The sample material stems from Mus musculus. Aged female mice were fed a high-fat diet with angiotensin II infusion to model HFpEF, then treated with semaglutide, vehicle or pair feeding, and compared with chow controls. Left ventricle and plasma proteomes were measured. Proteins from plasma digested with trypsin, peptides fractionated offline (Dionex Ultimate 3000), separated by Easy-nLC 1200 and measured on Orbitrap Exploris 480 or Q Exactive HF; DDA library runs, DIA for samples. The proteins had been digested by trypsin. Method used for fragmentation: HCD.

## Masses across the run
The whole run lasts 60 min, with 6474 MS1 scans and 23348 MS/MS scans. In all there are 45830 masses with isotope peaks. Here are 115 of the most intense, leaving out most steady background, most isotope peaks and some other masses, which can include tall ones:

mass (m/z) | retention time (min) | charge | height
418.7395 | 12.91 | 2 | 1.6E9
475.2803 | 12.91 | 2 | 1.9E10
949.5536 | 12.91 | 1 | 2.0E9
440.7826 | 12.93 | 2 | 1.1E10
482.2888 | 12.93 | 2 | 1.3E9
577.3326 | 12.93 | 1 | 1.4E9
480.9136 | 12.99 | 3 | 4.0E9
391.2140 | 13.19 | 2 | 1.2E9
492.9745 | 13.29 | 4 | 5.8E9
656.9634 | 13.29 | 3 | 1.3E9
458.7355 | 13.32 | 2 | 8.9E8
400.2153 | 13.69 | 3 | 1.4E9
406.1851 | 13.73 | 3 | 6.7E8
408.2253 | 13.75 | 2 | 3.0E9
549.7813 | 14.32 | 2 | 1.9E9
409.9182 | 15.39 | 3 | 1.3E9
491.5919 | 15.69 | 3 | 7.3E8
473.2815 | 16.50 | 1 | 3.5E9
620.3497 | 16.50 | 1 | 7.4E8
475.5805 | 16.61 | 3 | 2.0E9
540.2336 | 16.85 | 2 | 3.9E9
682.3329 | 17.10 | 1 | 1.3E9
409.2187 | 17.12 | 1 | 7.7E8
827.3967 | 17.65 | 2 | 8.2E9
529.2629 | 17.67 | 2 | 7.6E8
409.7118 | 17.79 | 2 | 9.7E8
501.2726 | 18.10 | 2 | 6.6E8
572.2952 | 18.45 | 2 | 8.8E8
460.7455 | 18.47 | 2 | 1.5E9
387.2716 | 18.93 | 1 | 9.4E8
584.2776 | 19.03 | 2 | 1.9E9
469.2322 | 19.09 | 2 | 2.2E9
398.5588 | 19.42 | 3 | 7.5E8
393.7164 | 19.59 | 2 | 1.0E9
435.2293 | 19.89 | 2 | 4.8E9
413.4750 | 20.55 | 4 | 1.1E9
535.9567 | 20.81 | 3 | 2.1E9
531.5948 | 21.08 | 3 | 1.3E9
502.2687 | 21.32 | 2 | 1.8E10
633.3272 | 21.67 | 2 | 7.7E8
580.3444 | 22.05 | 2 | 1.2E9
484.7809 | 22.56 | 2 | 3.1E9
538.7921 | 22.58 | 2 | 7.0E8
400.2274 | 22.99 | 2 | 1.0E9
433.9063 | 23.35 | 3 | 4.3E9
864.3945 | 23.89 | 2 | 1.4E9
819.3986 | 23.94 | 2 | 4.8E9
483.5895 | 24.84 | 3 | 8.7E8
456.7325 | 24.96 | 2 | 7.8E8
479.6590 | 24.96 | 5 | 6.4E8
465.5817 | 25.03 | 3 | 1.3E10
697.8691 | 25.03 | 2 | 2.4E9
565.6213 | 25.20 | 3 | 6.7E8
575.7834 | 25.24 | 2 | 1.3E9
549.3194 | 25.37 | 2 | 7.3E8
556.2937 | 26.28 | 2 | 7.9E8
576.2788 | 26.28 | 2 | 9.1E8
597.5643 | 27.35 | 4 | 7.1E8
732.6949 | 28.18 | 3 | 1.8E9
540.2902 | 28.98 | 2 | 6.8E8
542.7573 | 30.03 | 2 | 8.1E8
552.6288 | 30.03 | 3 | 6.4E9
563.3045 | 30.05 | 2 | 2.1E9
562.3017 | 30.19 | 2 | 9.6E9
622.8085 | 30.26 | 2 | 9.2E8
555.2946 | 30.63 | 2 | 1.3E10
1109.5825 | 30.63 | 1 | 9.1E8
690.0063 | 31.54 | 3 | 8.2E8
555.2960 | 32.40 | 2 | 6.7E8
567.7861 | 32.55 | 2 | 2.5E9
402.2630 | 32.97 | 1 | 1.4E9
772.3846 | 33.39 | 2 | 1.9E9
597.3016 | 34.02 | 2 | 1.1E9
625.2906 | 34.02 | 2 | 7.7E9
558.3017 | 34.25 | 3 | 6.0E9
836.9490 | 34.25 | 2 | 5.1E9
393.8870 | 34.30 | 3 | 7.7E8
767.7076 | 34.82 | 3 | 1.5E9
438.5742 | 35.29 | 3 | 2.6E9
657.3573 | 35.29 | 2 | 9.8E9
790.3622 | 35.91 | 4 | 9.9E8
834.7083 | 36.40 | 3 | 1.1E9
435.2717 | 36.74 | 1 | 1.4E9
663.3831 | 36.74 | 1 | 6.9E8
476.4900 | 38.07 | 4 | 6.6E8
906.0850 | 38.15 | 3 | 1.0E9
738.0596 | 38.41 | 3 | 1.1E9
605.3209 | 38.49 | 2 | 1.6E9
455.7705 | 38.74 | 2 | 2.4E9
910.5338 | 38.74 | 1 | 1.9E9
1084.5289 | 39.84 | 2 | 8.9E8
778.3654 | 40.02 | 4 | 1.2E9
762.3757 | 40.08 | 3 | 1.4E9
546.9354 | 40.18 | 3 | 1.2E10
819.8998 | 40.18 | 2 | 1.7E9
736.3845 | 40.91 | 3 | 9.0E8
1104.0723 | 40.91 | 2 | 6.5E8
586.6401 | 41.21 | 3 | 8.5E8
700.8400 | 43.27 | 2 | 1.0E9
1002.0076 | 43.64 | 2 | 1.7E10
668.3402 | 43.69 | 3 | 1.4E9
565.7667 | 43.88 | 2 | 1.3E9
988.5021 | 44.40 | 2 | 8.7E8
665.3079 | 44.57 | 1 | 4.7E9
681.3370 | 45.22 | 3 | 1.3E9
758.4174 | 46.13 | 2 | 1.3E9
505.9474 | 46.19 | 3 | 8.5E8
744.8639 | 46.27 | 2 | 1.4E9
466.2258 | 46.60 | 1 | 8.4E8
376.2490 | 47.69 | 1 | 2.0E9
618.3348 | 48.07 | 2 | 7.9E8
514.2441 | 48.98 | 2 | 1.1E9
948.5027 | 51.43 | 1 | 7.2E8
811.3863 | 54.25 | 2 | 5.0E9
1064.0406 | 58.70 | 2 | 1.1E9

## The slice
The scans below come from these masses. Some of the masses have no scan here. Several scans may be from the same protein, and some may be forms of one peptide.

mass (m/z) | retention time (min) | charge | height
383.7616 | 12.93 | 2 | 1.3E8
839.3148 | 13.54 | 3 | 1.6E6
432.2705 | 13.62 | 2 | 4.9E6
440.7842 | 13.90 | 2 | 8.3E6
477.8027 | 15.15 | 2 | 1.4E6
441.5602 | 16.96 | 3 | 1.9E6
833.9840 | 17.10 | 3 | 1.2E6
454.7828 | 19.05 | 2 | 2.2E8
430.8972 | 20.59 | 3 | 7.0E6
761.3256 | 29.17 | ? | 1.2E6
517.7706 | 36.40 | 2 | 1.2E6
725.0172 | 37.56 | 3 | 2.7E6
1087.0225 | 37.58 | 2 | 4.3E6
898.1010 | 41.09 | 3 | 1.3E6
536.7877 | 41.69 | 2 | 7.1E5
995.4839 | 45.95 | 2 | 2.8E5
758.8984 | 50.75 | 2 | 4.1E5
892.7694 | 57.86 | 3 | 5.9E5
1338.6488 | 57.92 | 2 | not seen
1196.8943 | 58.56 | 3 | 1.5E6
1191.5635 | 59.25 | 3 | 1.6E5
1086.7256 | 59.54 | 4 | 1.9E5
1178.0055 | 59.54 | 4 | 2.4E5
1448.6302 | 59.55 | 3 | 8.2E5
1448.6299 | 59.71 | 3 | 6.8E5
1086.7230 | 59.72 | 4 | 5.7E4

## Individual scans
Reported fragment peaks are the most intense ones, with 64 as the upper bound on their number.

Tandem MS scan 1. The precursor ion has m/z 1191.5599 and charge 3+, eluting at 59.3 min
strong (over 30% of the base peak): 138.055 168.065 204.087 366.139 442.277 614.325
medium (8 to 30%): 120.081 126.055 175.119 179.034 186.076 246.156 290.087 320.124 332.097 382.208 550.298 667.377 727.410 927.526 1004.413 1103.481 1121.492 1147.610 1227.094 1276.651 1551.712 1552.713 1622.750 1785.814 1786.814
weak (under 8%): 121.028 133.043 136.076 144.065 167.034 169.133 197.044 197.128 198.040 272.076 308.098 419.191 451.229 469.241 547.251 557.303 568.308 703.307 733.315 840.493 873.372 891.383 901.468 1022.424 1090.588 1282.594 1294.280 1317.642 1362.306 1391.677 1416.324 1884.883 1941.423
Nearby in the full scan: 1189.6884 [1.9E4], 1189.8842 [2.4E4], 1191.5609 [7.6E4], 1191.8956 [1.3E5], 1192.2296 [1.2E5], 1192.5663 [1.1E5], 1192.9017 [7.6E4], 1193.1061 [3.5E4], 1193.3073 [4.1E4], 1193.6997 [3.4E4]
Fragment annotation:
* 175.12 = y1
* 246.16 = y2
* 442.28 = y4
* 557.30 = y5
* 614.33 = y6
* 727.41 = y7
* 840.49 = y8
* 927.53 = y9
* 1090.59 = y10
* 1147.61 = y11
* 1276.65 = y12
* 1391.68 = y13
* 1551.71 = y14
* 1622.75 = y15
* 1785.81 = y16
* 1884.88 = y17
* 320.12 = b3
* 419.19 = b4
* 547.25 = b5
* 733.32 = b7
* 891.38 = b9
* 1022.42 = b10
* 1121.49 = b11
* 873.37 = b9-H2O
* 1004.41 = b10-H2O
* 1103.48 = b11-H2O
* 169.13 = VP-CO internal
* 197.13 = VP internal
* 382.21 = PVGQ internal
* 469.24 = PVGQS internal
* 568.31 = PVGQSV internal
* 120.08 = imm F
* 133.04 = imm C(cam)
* 136.08 = imm Y
* 1552.71 = y14 13C
* 1786.81 = y16 13C
Call: DGFVQGEGTMVPVGQSVVYAC[Carbamidomethyl]DEGYSLIGDPVAR
Confidence: 99%
Lower-ranked matches: -

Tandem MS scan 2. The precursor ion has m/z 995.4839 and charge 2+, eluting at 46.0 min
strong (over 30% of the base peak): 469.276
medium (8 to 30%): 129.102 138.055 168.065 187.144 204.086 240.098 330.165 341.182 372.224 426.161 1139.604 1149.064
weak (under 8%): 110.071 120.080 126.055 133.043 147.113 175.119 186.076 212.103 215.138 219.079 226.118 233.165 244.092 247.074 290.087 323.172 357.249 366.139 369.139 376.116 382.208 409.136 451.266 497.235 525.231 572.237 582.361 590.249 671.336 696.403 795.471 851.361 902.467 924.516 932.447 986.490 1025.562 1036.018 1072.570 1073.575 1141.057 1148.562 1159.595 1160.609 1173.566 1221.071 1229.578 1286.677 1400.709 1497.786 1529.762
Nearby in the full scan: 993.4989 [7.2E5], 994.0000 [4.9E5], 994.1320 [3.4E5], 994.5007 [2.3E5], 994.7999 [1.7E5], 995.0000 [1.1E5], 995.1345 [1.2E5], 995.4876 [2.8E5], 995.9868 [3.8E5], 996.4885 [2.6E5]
Fragment annotation:
* 147.11 = y1
* 372.22 = y4
* 469.28 = y5
* 582.36 = y6
* 696.40 = y7
* 795.47 = y8
* 924.52 = y9
* 1025.56 = y10
* 1139.60 = y11
* 1286.68 = y12
* 1400.71 = y13
* 1529.76 = y14
* 215.14 = b2
* 330.17 = b3
* 590.25 = b5
* 851.36 = b7
* 129.10 = y1-H2O
* 572.24 = b5-H2O
* 187.14 = a2
* 219.08 = DM-CO internal
* 226.12 = PGA internal
* 244.09 = EN internal
* 247.07 = DM internal
* 323.17 = PPGA internal
* 376.12 = DME internal
* 120.08 = imm F
Call: TLDMENFNTEVNIPPGAK
Confidence: 99%
Lower-ranked matches: -

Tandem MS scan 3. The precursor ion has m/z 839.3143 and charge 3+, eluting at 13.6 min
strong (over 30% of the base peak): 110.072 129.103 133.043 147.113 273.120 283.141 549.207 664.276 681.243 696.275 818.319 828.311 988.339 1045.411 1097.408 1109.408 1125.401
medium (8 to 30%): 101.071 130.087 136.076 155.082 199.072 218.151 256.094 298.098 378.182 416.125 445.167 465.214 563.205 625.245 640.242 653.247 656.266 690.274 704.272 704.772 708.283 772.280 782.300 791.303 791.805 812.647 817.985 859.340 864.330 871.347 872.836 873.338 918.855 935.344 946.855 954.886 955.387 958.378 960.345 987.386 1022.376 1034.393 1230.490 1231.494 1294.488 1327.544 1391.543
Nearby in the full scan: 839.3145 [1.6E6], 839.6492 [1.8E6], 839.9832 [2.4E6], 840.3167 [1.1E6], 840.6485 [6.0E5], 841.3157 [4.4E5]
Fragment annotation:
* 147.11 = y1
* 218.15 = y2
* 378.18 = y3
* 465.21 = y4
* 625.25 = y5
* 772.28 = y6
* 935.34 = y7
* 1022.38 = y8
* 1109.41 = y9
* 1294.49 = y11
* 1391.54 = y12
* 696.28 = y12++
* 199.07 = b2
* 256.09 = b3
* 416.13 = b4
* 681.24 = b6
* 828.31 = b7
* 988.34 = b8
* 1125.40 = b9
* 563.21 = b9++
* 640.24 = b11++
* 704.27 = b12++
* 791.30 = b14++
* 872.84 = b15++
* 129.10 = y1-H2O
* 130.09 = y1-NH3
* 708.28 = y6-CH4SO
* 871.35 = y7-CH4SO
* 958.38 = y8-CH4SO
* 1045.41 = y9-CH4SO
* 1230.49 = y11-CH4SO
* 1327.54 = y12-CH4SO
* 664.28 = y12-CH4SO++
* 782.30 = b14-H2O++
* 864.33 = b15-NH3++
* 653.25 = a6
* 960.35 = a8
* 1097.41 = a9
* 817.99 = precursor-CH4SO+++
* 155.08 = PG internal
* 273.12 = GQS internal
* 283.14 = PGQ internal
* 298.10 = C[Carbamidomethyl]H internal
* 445.17 = HFC[Carbamidomethyl] internal
* 101.07 = imm Q
* 110.07 = imm H
* 133.04 = imm C(cam)
* 136.08 = imm Y
* 704.77 = b12++ 13C
* 791.81 = b14++ 13C
* 873.34 = b15++ 13C
* 1231.49 = y11-CH4SO 13C
Call: TD[Dehydrated]GC[Carbamidomethyl]QHFC[Carbamidomethyl]HPGQSSYM[Oxidation]C[Carbamidomethyl]SC[Carbamidomethyl]AK
Confidence: 60%
Lower-ranked matches: T[Dehydrated]DGC[Carbamidomethyl]QHFC[Carbamidomethyl]HPGQSSYM[Oxidation]C[Carbamidomethyl]SC[Carbamidomethyl]AK 25%
The doubt is over which residue is modified.

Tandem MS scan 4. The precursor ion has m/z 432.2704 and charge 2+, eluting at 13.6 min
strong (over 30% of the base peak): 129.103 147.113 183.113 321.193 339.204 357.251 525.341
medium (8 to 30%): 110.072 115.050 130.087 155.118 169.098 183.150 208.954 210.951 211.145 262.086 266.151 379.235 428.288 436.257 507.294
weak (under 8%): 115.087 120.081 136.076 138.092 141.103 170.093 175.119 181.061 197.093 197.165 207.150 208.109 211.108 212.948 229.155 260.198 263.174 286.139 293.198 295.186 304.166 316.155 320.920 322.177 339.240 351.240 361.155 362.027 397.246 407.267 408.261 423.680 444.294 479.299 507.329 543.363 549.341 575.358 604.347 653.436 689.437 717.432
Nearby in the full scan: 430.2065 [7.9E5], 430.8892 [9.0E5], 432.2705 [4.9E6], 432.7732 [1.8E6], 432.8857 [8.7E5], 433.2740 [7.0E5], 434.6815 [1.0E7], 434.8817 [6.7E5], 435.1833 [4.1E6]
Fragment annotation:
* 147.11 = y1
* 260.20 = y2
* 357.25 = y3
* 428.29 = y4
* 525.34 = y5
* 263.17 = y5++
* 653.44 = y6
* 211.11 = b2
* 339.20 = b3
* 436.26 = b4
* 507.29 = b5
* 604.35 = b6
* 717.43 = b7
* 129.10 = y1-H2O
* 130.09 = y1-NH3
* 339.24 = y3-H2O
* 321.19 = b3-H2O
* 322.18 = b3-NH3
* 183.11 = a2
* 408.26 = a4
* 479.30 = a5
* 689.44 = a7
* 141.10 = PA-CO internal
* 169.10 = PA internal
* 183.15 = PI-CO internal
* 211.15 = PI internal
* 266.15 = PAP internal
* 379.24 = PAPI internal
Call: N[Ammonia-loss]LKPAPIK
Confidence: 70%
Lower-ranked matches: -

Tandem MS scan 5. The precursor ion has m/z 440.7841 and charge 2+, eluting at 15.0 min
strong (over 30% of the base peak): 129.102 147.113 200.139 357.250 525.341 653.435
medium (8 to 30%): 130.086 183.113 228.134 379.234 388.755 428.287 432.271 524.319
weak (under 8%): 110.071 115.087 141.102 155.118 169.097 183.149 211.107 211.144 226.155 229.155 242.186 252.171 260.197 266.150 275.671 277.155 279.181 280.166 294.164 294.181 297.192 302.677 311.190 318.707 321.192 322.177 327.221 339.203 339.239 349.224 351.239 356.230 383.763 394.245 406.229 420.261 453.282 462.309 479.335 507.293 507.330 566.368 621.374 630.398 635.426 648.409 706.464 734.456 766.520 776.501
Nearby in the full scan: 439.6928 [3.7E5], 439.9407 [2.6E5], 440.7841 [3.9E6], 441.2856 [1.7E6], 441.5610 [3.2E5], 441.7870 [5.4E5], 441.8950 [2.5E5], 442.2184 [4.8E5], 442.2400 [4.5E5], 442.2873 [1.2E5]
Fragment annotation:
* 147.11 = y1
* 260.20 = y2
* 357.25 = y3
* 428.29 = y4
* 525.34 = y5
* 653.44 = y6
* 327.22 = y6++
* 766.52 = y7
* 383.76 = y7++
* 228.13 = b2
* 356.23 = b3
* 453.28 = b4
* 524.32 = b5
* 621.37 = b6
* 311.19 = b6++
* 734.46 = b7
* 129.10 = y1-H2O
* 130.09 = y1-NH3
* 242.19 = y2-H2O
* 339.24 = y3-H2O
* 318.71 = y6-NH3++
* 211.11 = b2-NH3
* 339.20 = b3-NH3
* 507.29 = b5-NH3
* 302.68 = b6-NH3++
* 200.14 = a2
* 706.46 = a7
* 432.27 = precursor-NH3++
* 141.10 = PA-CO internal
* 169.10 = PA internal
* 183.15 = PI-CO internal
* 211.14 = PI internal
* 226.16 = KP internal
* 266.15 = PAP internal
* 297.19 = KPA internal
* 379.23 = PAPI internal
* 394.25 = KPAP internal
Call: NLKPAPIK
Confidence: 99%
Lower-ranked matches: -

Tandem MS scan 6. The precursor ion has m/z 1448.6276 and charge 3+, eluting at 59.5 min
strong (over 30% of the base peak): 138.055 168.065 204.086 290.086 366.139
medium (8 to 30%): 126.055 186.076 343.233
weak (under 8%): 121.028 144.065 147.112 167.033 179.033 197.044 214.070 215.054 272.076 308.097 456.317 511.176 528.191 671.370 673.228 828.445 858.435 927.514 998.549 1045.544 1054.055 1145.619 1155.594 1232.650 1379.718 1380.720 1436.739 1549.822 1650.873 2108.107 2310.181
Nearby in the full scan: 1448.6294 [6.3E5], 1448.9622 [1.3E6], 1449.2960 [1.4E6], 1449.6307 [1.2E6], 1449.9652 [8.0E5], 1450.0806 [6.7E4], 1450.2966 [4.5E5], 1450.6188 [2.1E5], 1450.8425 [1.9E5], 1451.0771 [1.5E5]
Fragment annotation:
* 147.11 = y1
* 343.23 = y3
* 456.32 = y4
* 828.45 = y7
* 927.51 = y8
* 998.55 = y9
* 1145.62 = y10
* 1232.65 = y11
* 1379.72 = y12
* 1436.74 = y13
* 1549.82 = y14
* 1650.87 = y15
* 671.37 = b6
* 858.44 = b8-NH3
* 138.06 = ox HexNAc fragment
* 144.07 = ox HexNAc fragment
* 168.07 = ox HexNAc-2H2O
* 186.08 = ox HexNAc-H2O
* 204.09 = ox HexNAc
* 290.09 = ox NeuGc-H2O
* 308.10 = ox NeuGc
* 366.14 = ox HexHexNAc
* 528.19 = ox Hex2HexNAc
* 1054.06 = Y0++
* 1155.59 = Y1++
* 2310.18 = Y1
* 1380.72 = y12 13C
Call: LTN[Glycan:HexNAc4Hex5NeuGc2]QTLGFSFAVEQDIPVK
Confidence: 90%
Lower-ranked matches: -

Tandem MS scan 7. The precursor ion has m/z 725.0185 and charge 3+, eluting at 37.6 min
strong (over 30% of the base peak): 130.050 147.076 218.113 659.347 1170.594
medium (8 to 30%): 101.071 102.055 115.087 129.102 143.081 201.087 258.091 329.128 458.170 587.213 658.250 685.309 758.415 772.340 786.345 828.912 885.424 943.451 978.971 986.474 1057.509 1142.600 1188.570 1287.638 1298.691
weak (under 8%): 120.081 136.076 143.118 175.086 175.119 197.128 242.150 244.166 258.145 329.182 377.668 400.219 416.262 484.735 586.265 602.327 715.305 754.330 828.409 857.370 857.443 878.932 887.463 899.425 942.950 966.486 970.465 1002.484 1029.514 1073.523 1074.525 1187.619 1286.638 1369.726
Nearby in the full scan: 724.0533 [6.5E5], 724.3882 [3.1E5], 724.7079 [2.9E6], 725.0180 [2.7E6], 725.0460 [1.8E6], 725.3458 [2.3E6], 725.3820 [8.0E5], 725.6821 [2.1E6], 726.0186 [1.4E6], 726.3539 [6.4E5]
Fragment annotation: none
Call: no reliable match

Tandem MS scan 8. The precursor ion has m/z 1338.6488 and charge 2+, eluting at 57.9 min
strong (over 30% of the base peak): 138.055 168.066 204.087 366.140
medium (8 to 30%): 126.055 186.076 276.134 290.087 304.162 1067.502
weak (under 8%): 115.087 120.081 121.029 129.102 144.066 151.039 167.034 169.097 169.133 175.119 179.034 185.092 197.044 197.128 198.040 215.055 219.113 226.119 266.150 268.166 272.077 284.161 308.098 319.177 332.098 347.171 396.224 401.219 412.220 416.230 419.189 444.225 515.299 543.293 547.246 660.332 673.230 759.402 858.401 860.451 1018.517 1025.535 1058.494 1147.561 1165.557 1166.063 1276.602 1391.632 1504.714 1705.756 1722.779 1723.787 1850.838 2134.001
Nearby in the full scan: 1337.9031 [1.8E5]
Fragment annotation:
* 175.12 = y1
* 304.16 = y2
* 419.19 = y3
* 547.25 = y4
* 660.33 = y5
* 759.40 = y6
* 860.45 = y7
* 1018.52 = y9
* 1147.56 = y10
* 1276.60 = y11
* 1391.63 = y12
* 1504.71 = y13
* 1722.78 = y14
* 1850.84 = y15
* 2134.00 = y18
* 1067.50 = y18++
* 1165.56 = y20++
* 219.11 = b2
* 276.13 = b3
* 347.17 = b4
* 444.23 = b5
* 543.29 = b6
* 1705.76 = y14-NH3
* 1058.49 = y18-H2O++
* 319.18 = a4
* 416.23 = a5
* 515.30 = a6
* 226.12 = GAP internal
* 266.15 = VPS-H2O internal
* 268.17 = APV internal
* 284.16 = VPS internal
* 412.22 = PSVQ internal
* 120.08 = imm F
* 1166.06 = y20++ 13C
* 1723.79 = y14 13C
Call: AFGAPVPSVQW[Dioxidation]LDEEGTTVLQDER
Confidence: 90%
Lower-ranked matches: -

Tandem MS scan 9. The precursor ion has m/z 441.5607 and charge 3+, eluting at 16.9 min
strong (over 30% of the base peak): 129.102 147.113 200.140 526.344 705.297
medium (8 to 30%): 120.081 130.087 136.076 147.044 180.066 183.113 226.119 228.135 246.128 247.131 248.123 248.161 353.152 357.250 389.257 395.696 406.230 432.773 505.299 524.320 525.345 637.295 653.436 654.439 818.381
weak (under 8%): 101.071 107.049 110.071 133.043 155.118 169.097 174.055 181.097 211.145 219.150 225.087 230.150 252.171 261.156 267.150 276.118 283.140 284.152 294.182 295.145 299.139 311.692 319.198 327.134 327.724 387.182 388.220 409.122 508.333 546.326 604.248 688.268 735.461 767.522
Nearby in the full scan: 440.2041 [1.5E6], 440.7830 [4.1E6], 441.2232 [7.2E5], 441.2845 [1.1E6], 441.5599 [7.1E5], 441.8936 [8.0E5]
Fragment annotation:
* 147.11 = y1
* 248.16 = y2
* 319.20 = y3
* 406.23 = y4
* 505.30 = y5
* 705.30 = b5
* 353.15 = b5++
* 818.38 = b6
* 129.10 = y1-H2O
* 130.09 = y1-NH3
* 230.15 = y2-H2O
* 388.22 = y4-H2O
* 688.27 = b5-NH3
* 604.25 = W[Dioxidation]RND internal
Call: TW[Dioxidation]RNDLVSATK
Confidence: 85%
Lower-ranked matches: -

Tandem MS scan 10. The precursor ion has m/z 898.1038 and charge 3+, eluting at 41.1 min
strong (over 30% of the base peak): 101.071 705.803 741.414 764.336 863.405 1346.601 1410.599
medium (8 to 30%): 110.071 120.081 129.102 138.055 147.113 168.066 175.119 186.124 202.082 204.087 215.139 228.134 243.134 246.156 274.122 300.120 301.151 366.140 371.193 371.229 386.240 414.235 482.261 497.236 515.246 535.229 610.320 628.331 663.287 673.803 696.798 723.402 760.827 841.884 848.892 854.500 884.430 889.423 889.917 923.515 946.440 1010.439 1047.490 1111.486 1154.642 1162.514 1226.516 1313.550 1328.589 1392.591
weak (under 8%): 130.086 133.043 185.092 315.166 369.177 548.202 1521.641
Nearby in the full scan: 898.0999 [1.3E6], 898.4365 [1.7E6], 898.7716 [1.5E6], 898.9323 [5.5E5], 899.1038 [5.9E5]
Fragment annotation:
* 175.12 = y1
* 246.16 = y2
* 535.23 = y4
* 663.29 = y5
* 764.34 = y6
* 863.41 = y7
* 1010.44 = y8
* 1111.49 = y9
* 1226.52 = y10
* 1313.55 = y11
* 1410.60 = y12
* 705.80 = y12++
* 243.13 = b2
* 371.19 = b3
* 515.25 = b5
* 628.33 = b6
* 741.41 = b7
* 854.50 = b8
* 1154.64 = b11
* 946.44 = y8-CH4SO
* 1047.49 = y9-CH4SO
* 1162.51 = y10-CH4SO
* 1346.60 = y12-CH4SO
* 1392.59 = y12-H2O
* 673.80 = y12-CH4SO++
* 696.80 = y12-H2O++
* 1521.64 = y13-NH3
* 760.83 = y13-H2O++
* 497.24 = b5-H2O
* 610.32 = b6-H2O
* 723.40 = b7-H2O
* 923.52 = b9-H2O
* 215.14 = a2
* 185.09 = PS internal
* 202.08 = SN internal
* 228.13 = VQ internal
* 300.12 = PSD internal
* 301.15 = SNV internal
* 315.17 = LSN internal
* 371.23 = GSLI internal
* 414.24 = LSNV internal
* 548.20 = PSDTM[Oxidation] internal
* 101.07 = imm Q
* 133.04 = imm C(cam)
Call: IEQGSLILSNVQPSDTM[Oxidation]VTQC[Carbamidomethyl]EAR
Confidence: 99%
Lower-ranked matches: -

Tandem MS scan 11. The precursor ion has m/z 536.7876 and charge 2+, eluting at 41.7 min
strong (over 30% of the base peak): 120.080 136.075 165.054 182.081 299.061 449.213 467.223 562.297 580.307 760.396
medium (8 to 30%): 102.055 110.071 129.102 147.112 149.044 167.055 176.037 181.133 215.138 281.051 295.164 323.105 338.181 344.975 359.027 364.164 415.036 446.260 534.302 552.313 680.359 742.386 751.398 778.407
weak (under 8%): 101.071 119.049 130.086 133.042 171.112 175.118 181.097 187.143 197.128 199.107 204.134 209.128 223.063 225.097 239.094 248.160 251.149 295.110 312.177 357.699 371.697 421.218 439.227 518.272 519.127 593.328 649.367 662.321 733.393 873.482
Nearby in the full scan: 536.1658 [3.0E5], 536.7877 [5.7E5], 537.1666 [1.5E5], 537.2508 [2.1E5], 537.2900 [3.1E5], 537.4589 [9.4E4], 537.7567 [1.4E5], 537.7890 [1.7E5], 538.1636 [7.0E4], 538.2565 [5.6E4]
Fragment annotation:
* 182.08 = y1
* 295.16 = y2
* 467.22 = b4
* 580.31 = b5
* 778.41 = b7
* 449.21 = b4-H2O
* 562.30 = b5-H2O
* 760.40 = b7-H2O
* 873.48 = b8-H2O
* 102.06 = a1
* 215.14 = a2
* 439.23 = a4
* 552.31 = a5
* 171.11 = PT-CO internal
* 181.10 = PT-H2O internal
* 199.11 = PT internal
* 225.10 = SH internal
* 251.15 = HL internal
* 338.18 = LSH internal
* 110.07 = imm H
* 136.08 = imm Y
Call: ELSHLPTLY
Confidence: 98%
Lower-ranked matches: -

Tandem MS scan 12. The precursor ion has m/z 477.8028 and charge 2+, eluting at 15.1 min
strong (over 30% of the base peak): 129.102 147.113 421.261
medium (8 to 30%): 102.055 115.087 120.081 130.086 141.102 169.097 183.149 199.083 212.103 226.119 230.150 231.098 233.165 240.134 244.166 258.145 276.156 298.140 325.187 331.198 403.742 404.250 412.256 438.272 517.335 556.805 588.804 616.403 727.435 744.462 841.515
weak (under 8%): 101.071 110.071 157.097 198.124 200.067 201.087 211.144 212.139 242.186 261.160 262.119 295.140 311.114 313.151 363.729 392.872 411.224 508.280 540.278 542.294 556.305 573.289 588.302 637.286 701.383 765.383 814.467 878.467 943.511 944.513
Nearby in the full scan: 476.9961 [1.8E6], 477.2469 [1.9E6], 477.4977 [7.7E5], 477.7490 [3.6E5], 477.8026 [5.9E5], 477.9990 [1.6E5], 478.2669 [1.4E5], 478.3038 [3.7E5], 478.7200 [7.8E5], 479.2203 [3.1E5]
Fragment annotation:
* 147.11 = y1
* 276.16 = y2
* 404.25 = y3
* 517.34 = y4
* 616.40 = y5
* 744.46 = y6
* 841.52 = y7
* 421.26 = y7++
* 211.14 = b2
* 438.27 = b4
* 129.10 = y1-H2O
* 130.09 = y1-NH3
* 258.15 = y2-H2O
* 727.44 = y6-NH3
* 363.73 = y6-H2O++
* 412.26 = y7-H2O++
* 183.15 = a2
* 325.19 = PQV internal
* 101.07 = imm Q
* 102.06 = imm E
Call: LPQVIKEK
Confidence: 99%
Lower-ranked matches: -
Likely co-fragmented peptide: TKTPNTSPAELKDM[Oxidation]VEK [z=4] - b2 230.15, b3 331.20, b5 542.29, y5 637.29, y6 765.38, y7 878.47

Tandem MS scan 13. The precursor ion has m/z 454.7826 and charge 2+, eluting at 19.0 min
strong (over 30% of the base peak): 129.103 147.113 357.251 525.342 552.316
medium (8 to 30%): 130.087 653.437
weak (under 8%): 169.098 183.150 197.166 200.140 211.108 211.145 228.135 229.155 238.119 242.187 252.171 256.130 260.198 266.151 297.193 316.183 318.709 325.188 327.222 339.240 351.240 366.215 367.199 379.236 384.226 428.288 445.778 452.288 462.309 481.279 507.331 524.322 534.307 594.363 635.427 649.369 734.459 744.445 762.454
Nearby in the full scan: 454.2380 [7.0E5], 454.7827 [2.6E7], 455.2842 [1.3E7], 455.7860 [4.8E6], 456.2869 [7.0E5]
Compared with scan 5, this peptide measures about 28.00 Da heavier. Shared peaks include scan 5's y1, y2, y3, y4, y5, y6 and y6++. Moved by the same mass: that scan's b2 to 256.13, b3 to 384.23, b4 to 481.28, b5 to 552.32, b6 to 649.37.
Fragment annotation:
* 147.11 = y1
* 260.20 = y2
* 357.25 = y3
* 428.29 = y4
* 525.34 = y5
* 653.44 = y6
* 327.22 = y6++
* 256.13 = b2
* 384.23 = b3
* 481.28 = b4
* 552.32 = b5
* 649.37 = b6
* 325.19 = b6++
* 762.45 = b7
* 129.10 = y1-H2O
* 130.09 = y1-NH3
* 242.19 = y2-H2O
* 339.24 = y3-H2O
* 318.71 = y6-NH3++
* 238.12 = b2-H2O
* 366.22 = b3-H2O
* 367.20 = b3-NH3
* 534.31 = b5-H2O
* 316.18 = b6-H2O++
* 744.45 = b7-H2O
* 228.14 = a2
* 524.32 = a5
* 734.46 = a7
* 445.78 = precursor-H2O++
* 169.10 = PA internal
* 183.15 = PI-CO internal
* 211.15 = PI internal
* 266.15 = PAP internal
* 297.19 = KPA internal
* 379.24 = PAPI internal
Call: [Formyl]-NLKPAPIK
Confidence: 90%
Lower-ranked matches: -

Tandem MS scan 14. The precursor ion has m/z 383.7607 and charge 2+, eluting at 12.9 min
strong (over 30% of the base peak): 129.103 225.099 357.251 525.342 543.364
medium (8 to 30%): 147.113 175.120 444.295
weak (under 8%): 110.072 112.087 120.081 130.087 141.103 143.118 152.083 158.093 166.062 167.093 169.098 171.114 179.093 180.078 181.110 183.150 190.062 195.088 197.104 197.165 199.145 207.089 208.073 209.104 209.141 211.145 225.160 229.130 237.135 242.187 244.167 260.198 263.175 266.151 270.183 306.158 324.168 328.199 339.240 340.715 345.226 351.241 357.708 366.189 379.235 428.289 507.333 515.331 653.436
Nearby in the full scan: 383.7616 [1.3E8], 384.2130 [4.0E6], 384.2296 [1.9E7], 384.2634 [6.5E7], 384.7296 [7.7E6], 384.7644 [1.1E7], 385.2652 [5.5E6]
Against scan 5, the neutral mass is about 114.05 Da lighter. Recurring here: scan 5's y1, y2, y3, y4, y5 and y6. Moved by the same mass: that scan's b3 to 242.19 (b2 here), b4 to 339.24 (b3 here), b6 to 507.33 (b5 here).
Fragment annotation:
* 147.11 = y1
* 260.20 = y2
* 357.25 = y3
* 428.29 = y4
* 525.34 = y5
* 263.18 = y5++
* 653.44 = y6
* 242.19 = b2
* 339.24 = b3
* 507.33 = b5
* 129.10 = y1-H2O
* 130.09 = y1-NH3
* 225.16 = b2-NH3
* 266.15 = PAP internal
* 379.24 = PAPI internal
Call: LKPAPIK
Confidence: 90%
Lower-ranked matches: -

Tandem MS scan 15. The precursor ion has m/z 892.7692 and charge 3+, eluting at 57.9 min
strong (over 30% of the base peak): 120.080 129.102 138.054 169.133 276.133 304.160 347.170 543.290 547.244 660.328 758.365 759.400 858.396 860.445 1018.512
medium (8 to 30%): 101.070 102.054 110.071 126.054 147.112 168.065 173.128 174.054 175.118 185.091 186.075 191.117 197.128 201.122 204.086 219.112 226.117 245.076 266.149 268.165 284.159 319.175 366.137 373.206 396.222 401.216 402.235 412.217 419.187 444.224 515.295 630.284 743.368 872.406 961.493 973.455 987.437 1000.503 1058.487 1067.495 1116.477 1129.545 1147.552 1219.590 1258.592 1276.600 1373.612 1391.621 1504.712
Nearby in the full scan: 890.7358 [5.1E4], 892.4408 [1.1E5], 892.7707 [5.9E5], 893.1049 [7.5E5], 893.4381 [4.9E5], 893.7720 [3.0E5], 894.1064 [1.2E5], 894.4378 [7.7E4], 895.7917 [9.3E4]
Same neutral mass as scan 8, in a different charge state and at about the same time. The peaks in common include scan 8's y6, y7, y9, y10, y11, y12, y13 and y18++.
Fragment annotation:
* 175.12 = y1
* 304.16 = y2
* 419.19 = y3
* 547.24 = y4
* 660.33 = y5
* 759.40 = y6
* 860.45 = y7
* 961.49 = y8
* 1018.51 = y9
* 1147.55 = y10
* 1276.60 = y11
* 1391.62 = y12
* 1504.71 = y13
* 1067.50 = y18++
* 219.11 = b2
* 276.13 = b3
* 347.17 = b4
* 444.22 = b5
* 543.29 = b6
* 1000.50 = y9-H2O
* 1129.55 = y10-H2O
* 1258.59 = y11-H2O
* 630.28 = y11-NH3++
* 1373.61 = y12-H2O
* 1058.49 = y18-H2O++
* 191.12 = a2
* 319.18 = a4
* 515.30 = a6
* 169.13 = PV-CO internal
* 173.13 = TV-CO internal
* 185.09 = PS internal
* 197.13 = PV internal
* 201.12 = TV internal
* 226.12 = GAP internal
* 245.08 = DE internal
* 266.15 = VPS-H2O internal
* 268.17 = APV internal
* 284.16 = VPS internal
* 412.22 = PSVQ internal
* 743.37 = PSVQW[Dioxidation]L internal
* 101.07 = imm Q
* 102.05 = imm E
* 120.08 = imm F
Call: AFGAPVPSVQW[Dioxidation]LDEEGTTVLQDER
Confidence: 80%
Lower-ranked matches: -

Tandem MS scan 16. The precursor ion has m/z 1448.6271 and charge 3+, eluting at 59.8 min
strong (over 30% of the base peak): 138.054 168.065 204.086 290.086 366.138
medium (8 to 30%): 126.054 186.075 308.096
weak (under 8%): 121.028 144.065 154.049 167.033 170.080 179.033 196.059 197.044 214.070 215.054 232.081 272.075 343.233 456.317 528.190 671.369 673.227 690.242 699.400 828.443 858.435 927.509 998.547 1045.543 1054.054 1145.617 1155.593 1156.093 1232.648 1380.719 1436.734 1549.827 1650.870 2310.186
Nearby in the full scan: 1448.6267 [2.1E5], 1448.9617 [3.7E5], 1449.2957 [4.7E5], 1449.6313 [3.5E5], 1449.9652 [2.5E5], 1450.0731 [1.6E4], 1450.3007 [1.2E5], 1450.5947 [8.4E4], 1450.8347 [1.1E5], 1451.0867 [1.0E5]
Fragment annotation:
* 343.23 = y3
* 456.32 = y4
* 699.40 = y6
* 828.44 = y7
* 927.51 = y8
* 998.55 = y9
* 1145.62 = y10
* 1232.65 = y11
* 1436.73 = y13
* 1549.83 = y14
* 1650.87 = y15
* 671.37 = b6
* 858.44 = b8-NH3
* 138.05 = ox HexNAc fragment
* 144.07 = ox HexNAc fragment
* 168.07 = ox HexNAc-2H2O
* 186.08 = ox HexNAc-H2O
* 204.09 = ox HexNAc
* 290.09 = ox NeuGc-H2O
* 308.10 = ox NeuGc
* 366.14 = ox HexHexNAc
* 528.19 = ox Hex2HexNAc
* 1054.05 = Y0++
* 1155.59 = Y1++
* 2310.19 = Y1
* 1156.09 = Y1++ 13C
Call: LTN[Glycan:HexNAc4Hex5NeuGc2]QTLGFSFAVEQDIPVK
Confidence: 90%
Lower-ranked matches: -

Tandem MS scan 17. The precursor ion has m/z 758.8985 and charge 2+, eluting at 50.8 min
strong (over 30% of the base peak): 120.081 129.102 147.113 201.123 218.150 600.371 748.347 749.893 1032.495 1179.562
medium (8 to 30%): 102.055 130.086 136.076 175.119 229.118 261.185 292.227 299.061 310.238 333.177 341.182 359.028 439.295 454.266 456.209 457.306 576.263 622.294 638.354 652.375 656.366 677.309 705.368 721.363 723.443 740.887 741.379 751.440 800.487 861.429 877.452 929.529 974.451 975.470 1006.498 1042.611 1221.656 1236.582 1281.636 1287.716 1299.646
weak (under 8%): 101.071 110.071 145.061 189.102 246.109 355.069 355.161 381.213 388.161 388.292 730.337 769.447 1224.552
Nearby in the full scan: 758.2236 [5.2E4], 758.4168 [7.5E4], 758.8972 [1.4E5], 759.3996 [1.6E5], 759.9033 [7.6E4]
Fragment annotation: none
Call: unassigned

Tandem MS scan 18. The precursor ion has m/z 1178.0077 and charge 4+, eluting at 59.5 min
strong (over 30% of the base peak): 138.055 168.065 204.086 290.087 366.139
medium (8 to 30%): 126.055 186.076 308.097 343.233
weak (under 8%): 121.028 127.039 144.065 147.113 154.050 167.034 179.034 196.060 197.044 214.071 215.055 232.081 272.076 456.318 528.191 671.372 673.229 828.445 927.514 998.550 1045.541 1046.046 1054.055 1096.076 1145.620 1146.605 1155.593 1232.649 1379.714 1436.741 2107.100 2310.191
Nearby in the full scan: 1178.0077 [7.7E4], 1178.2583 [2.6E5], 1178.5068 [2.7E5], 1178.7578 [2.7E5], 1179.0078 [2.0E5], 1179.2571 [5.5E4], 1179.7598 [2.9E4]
Fragment annotation:
* 147.11 = y1
* 343.23 = y3
* 456.32 = y4
* 828.45 = y7
* 927.51 = y8
* 998.55 = y9
* 1145.62 = y10
* 1232.65 = y11
* 1379.71 = y12
* 1436.74 = y13
* 671.37 = b6
* 138.06 = ox HexNAc fragment
* 144.07 = ox HexNAc fragment
* 168.07 = ox HexNAc-2H2O
* 186.08 = ox HexNAc-H2O
* 204.09 = ox HexNAc
* 290.09 = ox NeuGc-H2O
* 308.10 = ox NeuGc
* 366.14 = ox HexHexNAc
* 528.19 = ox Hex2HexNAc
* 1054.06 = Y0++
* 1155.59 = Y1++
* 2107.10 = Y0
* 2310.19 = Y1
Call: LTN[Glycan:HexNAc5Hex6NeuGc2]QTLGFSFAVEQDIPVK
Confidence: 90%
Lower-ranked matches: -

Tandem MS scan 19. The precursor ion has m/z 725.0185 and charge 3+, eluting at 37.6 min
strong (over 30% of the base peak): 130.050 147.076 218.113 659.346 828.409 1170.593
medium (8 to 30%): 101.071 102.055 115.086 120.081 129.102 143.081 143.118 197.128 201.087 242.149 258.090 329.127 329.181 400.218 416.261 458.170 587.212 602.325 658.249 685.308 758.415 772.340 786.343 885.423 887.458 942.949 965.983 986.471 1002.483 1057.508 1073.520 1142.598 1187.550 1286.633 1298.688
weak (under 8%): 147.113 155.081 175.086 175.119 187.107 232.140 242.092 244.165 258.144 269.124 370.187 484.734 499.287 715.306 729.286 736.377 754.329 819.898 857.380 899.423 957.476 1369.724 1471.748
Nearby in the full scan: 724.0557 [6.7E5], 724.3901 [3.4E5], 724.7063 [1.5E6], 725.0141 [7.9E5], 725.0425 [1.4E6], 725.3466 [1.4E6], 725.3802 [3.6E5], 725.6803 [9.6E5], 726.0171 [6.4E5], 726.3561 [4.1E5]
Fragment annotation:
* 147.08 = y1
* 218.11 = y2
* 685.31 = b6
* 772.34 = b7
* 885.42 = b8
* 986.47 = b9
* 1057.51 = b10
* 1170.59 = b11
* 1298.69 = b12
* 942.95 = b17++
* 130.05 = y1-NH3
* 201.09 = y2-NH3
* 754.33 = b7-H2O
* 484.73 = b9-H2O++
* 1142.60 = a11
* 329.13 = PC[Carbamidomethyl]A internal
* 458.17 = PC[Carbamidomethyl]AE internal
* 587.21 = PC[Carbamidomethyl]AEE internal
* 658.25 = PC[Carbamidomethyl]AEEA internal
* 101.07 = imm Q
* 102.06 = imm E
Call: C[Carbamidomethyl]RGQ[Ammonia-loss]SISITAIKPC[Carbamidomethyl]AEEAAQ
Confidence: 70%
Lower-ranked matches: -

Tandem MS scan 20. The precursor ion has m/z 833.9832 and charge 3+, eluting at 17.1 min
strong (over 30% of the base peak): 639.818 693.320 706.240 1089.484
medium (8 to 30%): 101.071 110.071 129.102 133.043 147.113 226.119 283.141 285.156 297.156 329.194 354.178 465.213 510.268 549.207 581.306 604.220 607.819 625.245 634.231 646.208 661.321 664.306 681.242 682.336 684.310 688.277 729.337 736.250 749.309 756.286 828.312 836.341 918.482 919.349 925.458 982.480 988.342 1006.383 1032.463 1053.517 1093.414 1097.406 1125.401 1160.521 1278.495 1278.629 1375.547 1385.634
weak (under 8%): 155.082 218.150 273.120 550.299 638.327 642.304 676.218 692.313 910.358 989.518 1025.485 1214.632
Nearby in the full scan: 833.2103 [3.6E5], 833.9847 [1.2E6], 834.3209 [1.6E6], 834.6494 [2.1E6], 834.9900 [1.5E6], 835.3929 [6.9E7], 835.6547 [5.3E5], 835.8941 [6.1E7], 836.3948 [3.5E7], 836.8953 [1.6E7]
Fragment annotation:
* 147.11 = y1
* 218.15 = y2
* 465.21 = y4
* 625.25 = y5
* 756.29 = y6
* 919.35 = y7
* 1006.38 = y8
* 1093.41 = y9
* 1278.50 = y11
* 1375.55 = y12
* 688.28 = y12++
* 910.36 = y15++
* 681.24 = b6
* 828.31 = b7
* 988.34 = b8
* 1125.40 = b9
* 129.10 = y1-H2O
* 1097.41 = a9
* 273.12 = GQS internal
* 283.14 = PGQ internal
* 101.07 = imm Q
* 110.07 = imm H
* 133.04 = imm C(cam)
Call: TD[Dehydrated]GC[Carbamidomethyl]QHFC[Carbamidomethyl]HPGQSSYMC[Carbamidomethyl]SC[Carbamidomethyl]AK
Confidence: 60%
Lower-ranked matches: T[Dehydrated]DGC[Carbamidomethyl]QHFC[Carbamidomethyl]HPGQSSYMC[Carbamidomethyl]SC[Carbamidomethyl]AK 25%
The doubt is over which residue is modified.

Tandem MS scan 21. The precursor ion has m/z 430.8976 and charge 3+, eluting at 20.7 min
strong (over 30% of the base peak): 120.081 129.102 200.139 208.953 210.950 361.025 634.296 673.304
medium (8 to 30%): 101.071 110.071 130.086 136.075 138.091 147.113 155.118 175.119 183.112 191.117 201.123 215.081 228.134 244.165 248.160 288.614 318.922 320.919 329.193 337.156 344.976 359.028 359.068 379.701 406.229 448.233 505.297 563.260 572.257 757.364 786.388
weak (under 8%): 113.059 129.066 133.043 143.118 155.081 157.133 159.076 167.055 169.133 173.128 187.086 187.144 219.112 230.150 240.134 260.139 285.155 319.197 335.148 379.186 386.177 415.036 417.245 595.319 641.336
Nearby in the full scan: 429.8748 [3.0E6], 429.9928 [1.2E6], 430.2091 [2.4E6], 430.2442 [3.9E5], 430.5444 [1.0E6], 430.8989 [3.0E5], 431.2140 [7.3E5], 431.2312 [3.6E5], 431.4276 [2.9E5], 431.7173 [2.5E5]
Relative to scan 9, the neutral mass is about 31.99 Da lighter. Shared peaks include that scan's y1, y2, y3, y4 and y5. Moved by the same mass, divided by the ion's charge: that scan's b5 to 673.30, b5++ to 337.16, b6 to 786.39.
Fragment annotation:
* 147.11 = y1
* 248.16 = y2
* 319.20 = y3
* 406.23 = y4
* 505.30 = y5
* 595.32 = y10++
* 673.30 = b5
* 337.16 = b5++
* 786.39 = b6
* 129.10 = y1-H2O
* 130.09 = y1-NH3
* 230.15 = y2-H2O
* 260.14 = a2
Call: TWRNDLVSATK
Confidence: 99%
Lower-ranked matches: -

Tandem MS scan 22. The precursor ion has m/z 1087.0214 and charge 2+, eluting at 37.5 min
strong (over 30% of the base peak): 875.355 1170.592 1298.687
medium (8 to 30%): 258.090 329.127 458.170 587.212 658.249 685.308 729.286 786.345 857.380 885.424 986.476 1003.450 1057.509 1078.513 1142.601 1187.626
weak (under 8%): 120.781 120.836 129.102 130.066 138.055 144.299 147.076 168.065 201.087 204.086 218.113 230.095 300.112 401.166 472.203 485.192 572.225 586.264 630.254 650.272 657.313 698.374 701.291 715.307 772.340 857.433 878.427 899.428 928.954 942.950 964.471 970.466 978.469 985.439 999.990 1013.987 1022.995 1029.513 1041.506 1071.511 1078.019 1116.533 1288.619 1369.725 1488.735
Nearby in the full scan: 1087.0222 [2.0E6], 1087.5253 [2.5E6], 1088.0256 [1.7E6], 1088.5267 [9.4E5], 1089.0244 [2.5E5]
Fragment annotation:
* 147.08 = y1
* 218.11 = y2
* 875.36 = y8
* 1003.45 = y9
* 1116.53 = y10
* 1288.62 = y12
* 1488.74 = y14
* 300.11 = b2
* 485.19 = b4
* 572.23 = b5
* 685.31 = b6
* 772.34 = b7
* 885.42 = b8
* 986.48 = b9
* 1057.51 = b10
* 1170.59 = b11
* 1298.69 = b12
* 698.37 = b13++
* 878.43 = b16++
* 942.95 = b17++
* 978.47 = b18++
* 1013.99 = b19++
* 201.09 = y2-NH3
* 401.17 = y4-NH3
* 985.44 = y9-H2O
* 928.95 = y18-NH3++
* 657.31 = a6
* 857.43 = a8
* 1029.51 = a10
* 1142.60 = a11
* 1078.02 = precursor-H2O++
* 1078.51 = precursor-NH3++
* 230.10 = PC[Carbamidomethyl]-CO internal
* 258.09 = PC[Carbamidomethyl] internal
* 329.13 = PC[Carbamidomethyl]A internal
* 458.17 = PC[Carbamidomethyl]AE internal
* 587.21 = PC[Carbamidomethyl]AEE internal
* 658.25 = PC[Carbamidomethyl]AEEA internal
Call: C[Pyro-carbamidomethyl]RGQSISITAIKPC[Carbamidomethyl]AEEAAQ
Confidence: 70%
Lower-ranked matches: -

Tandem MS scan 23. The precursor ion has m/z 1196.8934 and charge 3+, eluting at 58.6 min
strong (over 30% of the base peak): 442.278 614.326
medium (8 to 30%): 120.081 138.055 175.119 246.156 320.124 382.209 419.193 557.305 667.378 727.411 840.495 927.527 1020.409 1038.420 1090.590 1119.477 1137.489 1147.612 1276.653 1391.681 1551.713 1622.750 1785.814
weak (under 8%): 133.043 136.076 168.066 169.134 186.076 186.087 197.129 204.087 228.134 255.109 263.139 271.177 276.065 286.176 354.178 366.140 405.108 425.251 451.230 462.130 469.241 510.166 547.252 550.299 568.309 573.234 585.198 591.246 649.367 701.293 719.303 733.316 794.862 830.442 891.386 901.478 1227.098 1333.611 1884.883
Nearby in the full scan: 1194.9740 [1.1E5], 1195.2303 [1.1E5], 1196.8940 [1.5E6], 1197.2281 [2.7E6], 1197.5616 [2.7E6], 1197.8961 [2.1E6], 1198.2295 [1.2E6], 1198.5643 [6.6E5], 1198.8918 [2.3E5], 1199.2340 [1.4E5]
Compared with scan 1, this peptide measures about 16.00 Da heavier. Shared peaks include scan 1's y10, y11, y12, y13, y14, y15, y16 and y17. Moved by the same mass: scan 1's b10 to 1038.42, b11 to 1137.49.
Fragment annotation:
* 175.12 = y1
* 246.16 = y2
* 442.28 = y4
* 557.31 = y5
* 614.33 = y6
* 727.41 = y7
* 840.50 = y8
* 927.53 = y9
* 1090.59 = y10
* 1147.61 = y11
* 1276.65 = y12
* 1391.68 = y13
* 1551.71 = y14
* 1622.75 = y15
* 1785.81 = y16
* 1884.88 = y17
* 320.12 = b3
* 419.19 = b4
* 547.25 = b5
* 733.32 = b7
* 891.39 = b9
* 1038.42 = b10
* 1137.49 = b11
* 1333.61 = b13
* 425.25 = y4-NH3
* 1020.41 = b10-H2O
* 1119.48 = b11-H2O
* 169.13 = VP-CO internal
* 186.09 = QG internal
* 197.13 = VP internal
* 228.13 = VQ internal
* 263.14 = VY internal
* 276.07 = C[Carbamidomethyl]D internal
* 286.18 = SVV internal
* 382.21 = PVGQ internal
* 405.11 = C[Carbamidomethyl]DE internal
* 462.13 = C[Carbamidomethyl]DEG internal
* 469.24 = PVGQS internal
* 510.17 = YAC[Carbamidomethyl]D internal
* 568.31 = PVGQSV internal
* 120.08 = imm F
* 133.04 = imm C(cam)
* 136.08 = imm Y
Call: DGFVQGEGTM[Oxidation]VPVGQSVVYAC[Carbamidomethyl]DEGYSLIGDPVAR
Confidence: 99%
Lower-ranked matches: -

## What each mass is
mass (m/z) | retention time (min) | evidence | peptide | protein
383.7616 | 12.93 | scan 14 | LKPAPIK | Pzp
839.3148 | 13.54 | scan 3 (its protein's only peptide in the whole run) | TD[Dehydrated]GC[Carbamidomethyl]QHFC[Carbamidomethyl]HPGQSSYM[Oxidation]C[Carbamidomethyl]SC[Carbamidomethyl]AK (site uncertain) | Proz (rests on one peptide)
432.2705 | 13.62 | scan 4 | N[Ammonia-loss]LKPAPIK (uncertain) | Pzp, if the peptide is right
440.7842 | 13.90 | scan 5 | NLKPAPIK | Pzp
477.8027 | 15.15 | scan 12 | LPQVIKEK | C7
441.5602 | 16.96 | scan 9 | TW[Dioxidation]RNDLVSATK | Itih2
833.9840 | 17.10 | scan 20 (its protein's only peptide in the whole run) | TD[Dehydrated]GC[Carbamidomethyl]QHFC[Carbamidomethyl]HPGQSSYMC[Carbamidomethyl]SC[Carbamidomethyl]AK (site uncertain) | Proz (rests on one peptide)
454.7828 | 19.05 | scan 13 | [Formyl]-NLKPAPIK | Pzp
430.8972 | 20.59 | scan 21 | TWRNDLVSATK | Itih2
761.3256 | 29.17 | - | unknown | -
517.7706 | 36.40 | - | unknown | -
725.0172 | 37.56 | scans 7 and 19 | C[Carbamidomethyl]RGQ[Ammonia-loss]SISITAIKPC[Carbamidomethyl]AEEAAQ (uncertain) | C7, if the peptide is right
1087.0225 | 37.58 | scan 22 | C[Pyro-carbamidomethyl]RGQSISITAIKPC[Carbamidomethyl]AEEAAQ (uncertain) | C7, if the peptide is right
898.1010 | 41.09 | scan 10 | IEQGSLILSNVQPSDTM[Oxidation]VTQC[Carbamidomethyl]EAR | a variant or close relative of L1cam
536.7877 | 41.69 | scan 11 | ELSHLPTLY | C7
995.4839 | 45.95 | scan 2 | TLDMENFNTEVNIPPGAK | Itih2
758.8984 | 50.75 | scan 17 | unknown | -
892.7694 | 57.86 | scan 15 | AFGAPVPSVQW[Dioxidation]LDEEGTTVLQDER (uncertain) | L1cam, if the peptide is right
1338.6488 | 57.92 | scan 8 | AFGAPVPSVQW[Dioxidation]LDEEGTTVLQDER | L1cam
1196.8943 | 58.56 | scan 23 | DGFVQGEGTM[Oxidation]VPVGQSVVYAC[Carbamidomethyl]DEGYSLIGDPVAR | C7
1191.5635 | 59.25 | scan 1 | DGFVQGEGTMVPVGQSVVYAC[Carbamidomethyl]DEGYSLIGDPVAR | C7
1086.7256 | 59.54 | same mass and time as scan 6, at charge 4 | LTN[Glycan:HexNAc4Hex5NeuGc2]QTLGFSFAVEQDIPVK | Pzp
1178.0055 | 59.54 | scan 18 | LTN[Glycan:HexNAc5Hex6NeuGc2]QTLGFSFAVEQDIPVK | Pzp
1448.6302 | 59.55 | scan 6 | LTN[Glycan:HexNAc4Hex5NeuGc2]QTLGFSFAVEQDIPVK | Pzp
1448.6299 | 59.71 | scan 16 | LTN[Glycan:HexNAc4Hex5NeuGc2]QTLGFSFAVEQDIPVK | Pzp
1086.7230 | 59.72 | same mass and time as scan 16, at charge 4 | LTN[Glycan:HexNAc4Hex5NeuGc2]QTLGFSFAVEQDIPVK | Pzp

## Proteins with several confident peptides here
- Scans 1, 11, 12 and 23: 3 peptides of Complement component C7 (C7, D3YXF5). These scans cover residues 278-286, 413-420 and 579-612 of its 845 residues. Scans 19 and 22 may belong here too.
- Scans 2, 9 and 21: 2 peptides of Inter-alpha-trypsin inhibitor heavy chain H2 (Itih2, Q61703). These scans cover residues 159-176 and 357-367 of its 946 residues.
- Scans 5, 6, 13, 14, 16 and 18: 3 peptides of Pregnancy zone protein (Pzp, Q61838). These scans cover residues 1441-1467 of its 1495 residues. Scan 4 may belong here too.
- Scans 8 and 10: 2 peptides of Neural cell adhesion molecule L1 (L1cam, P11627) or of its close relatives. Scan 15 may belong here too.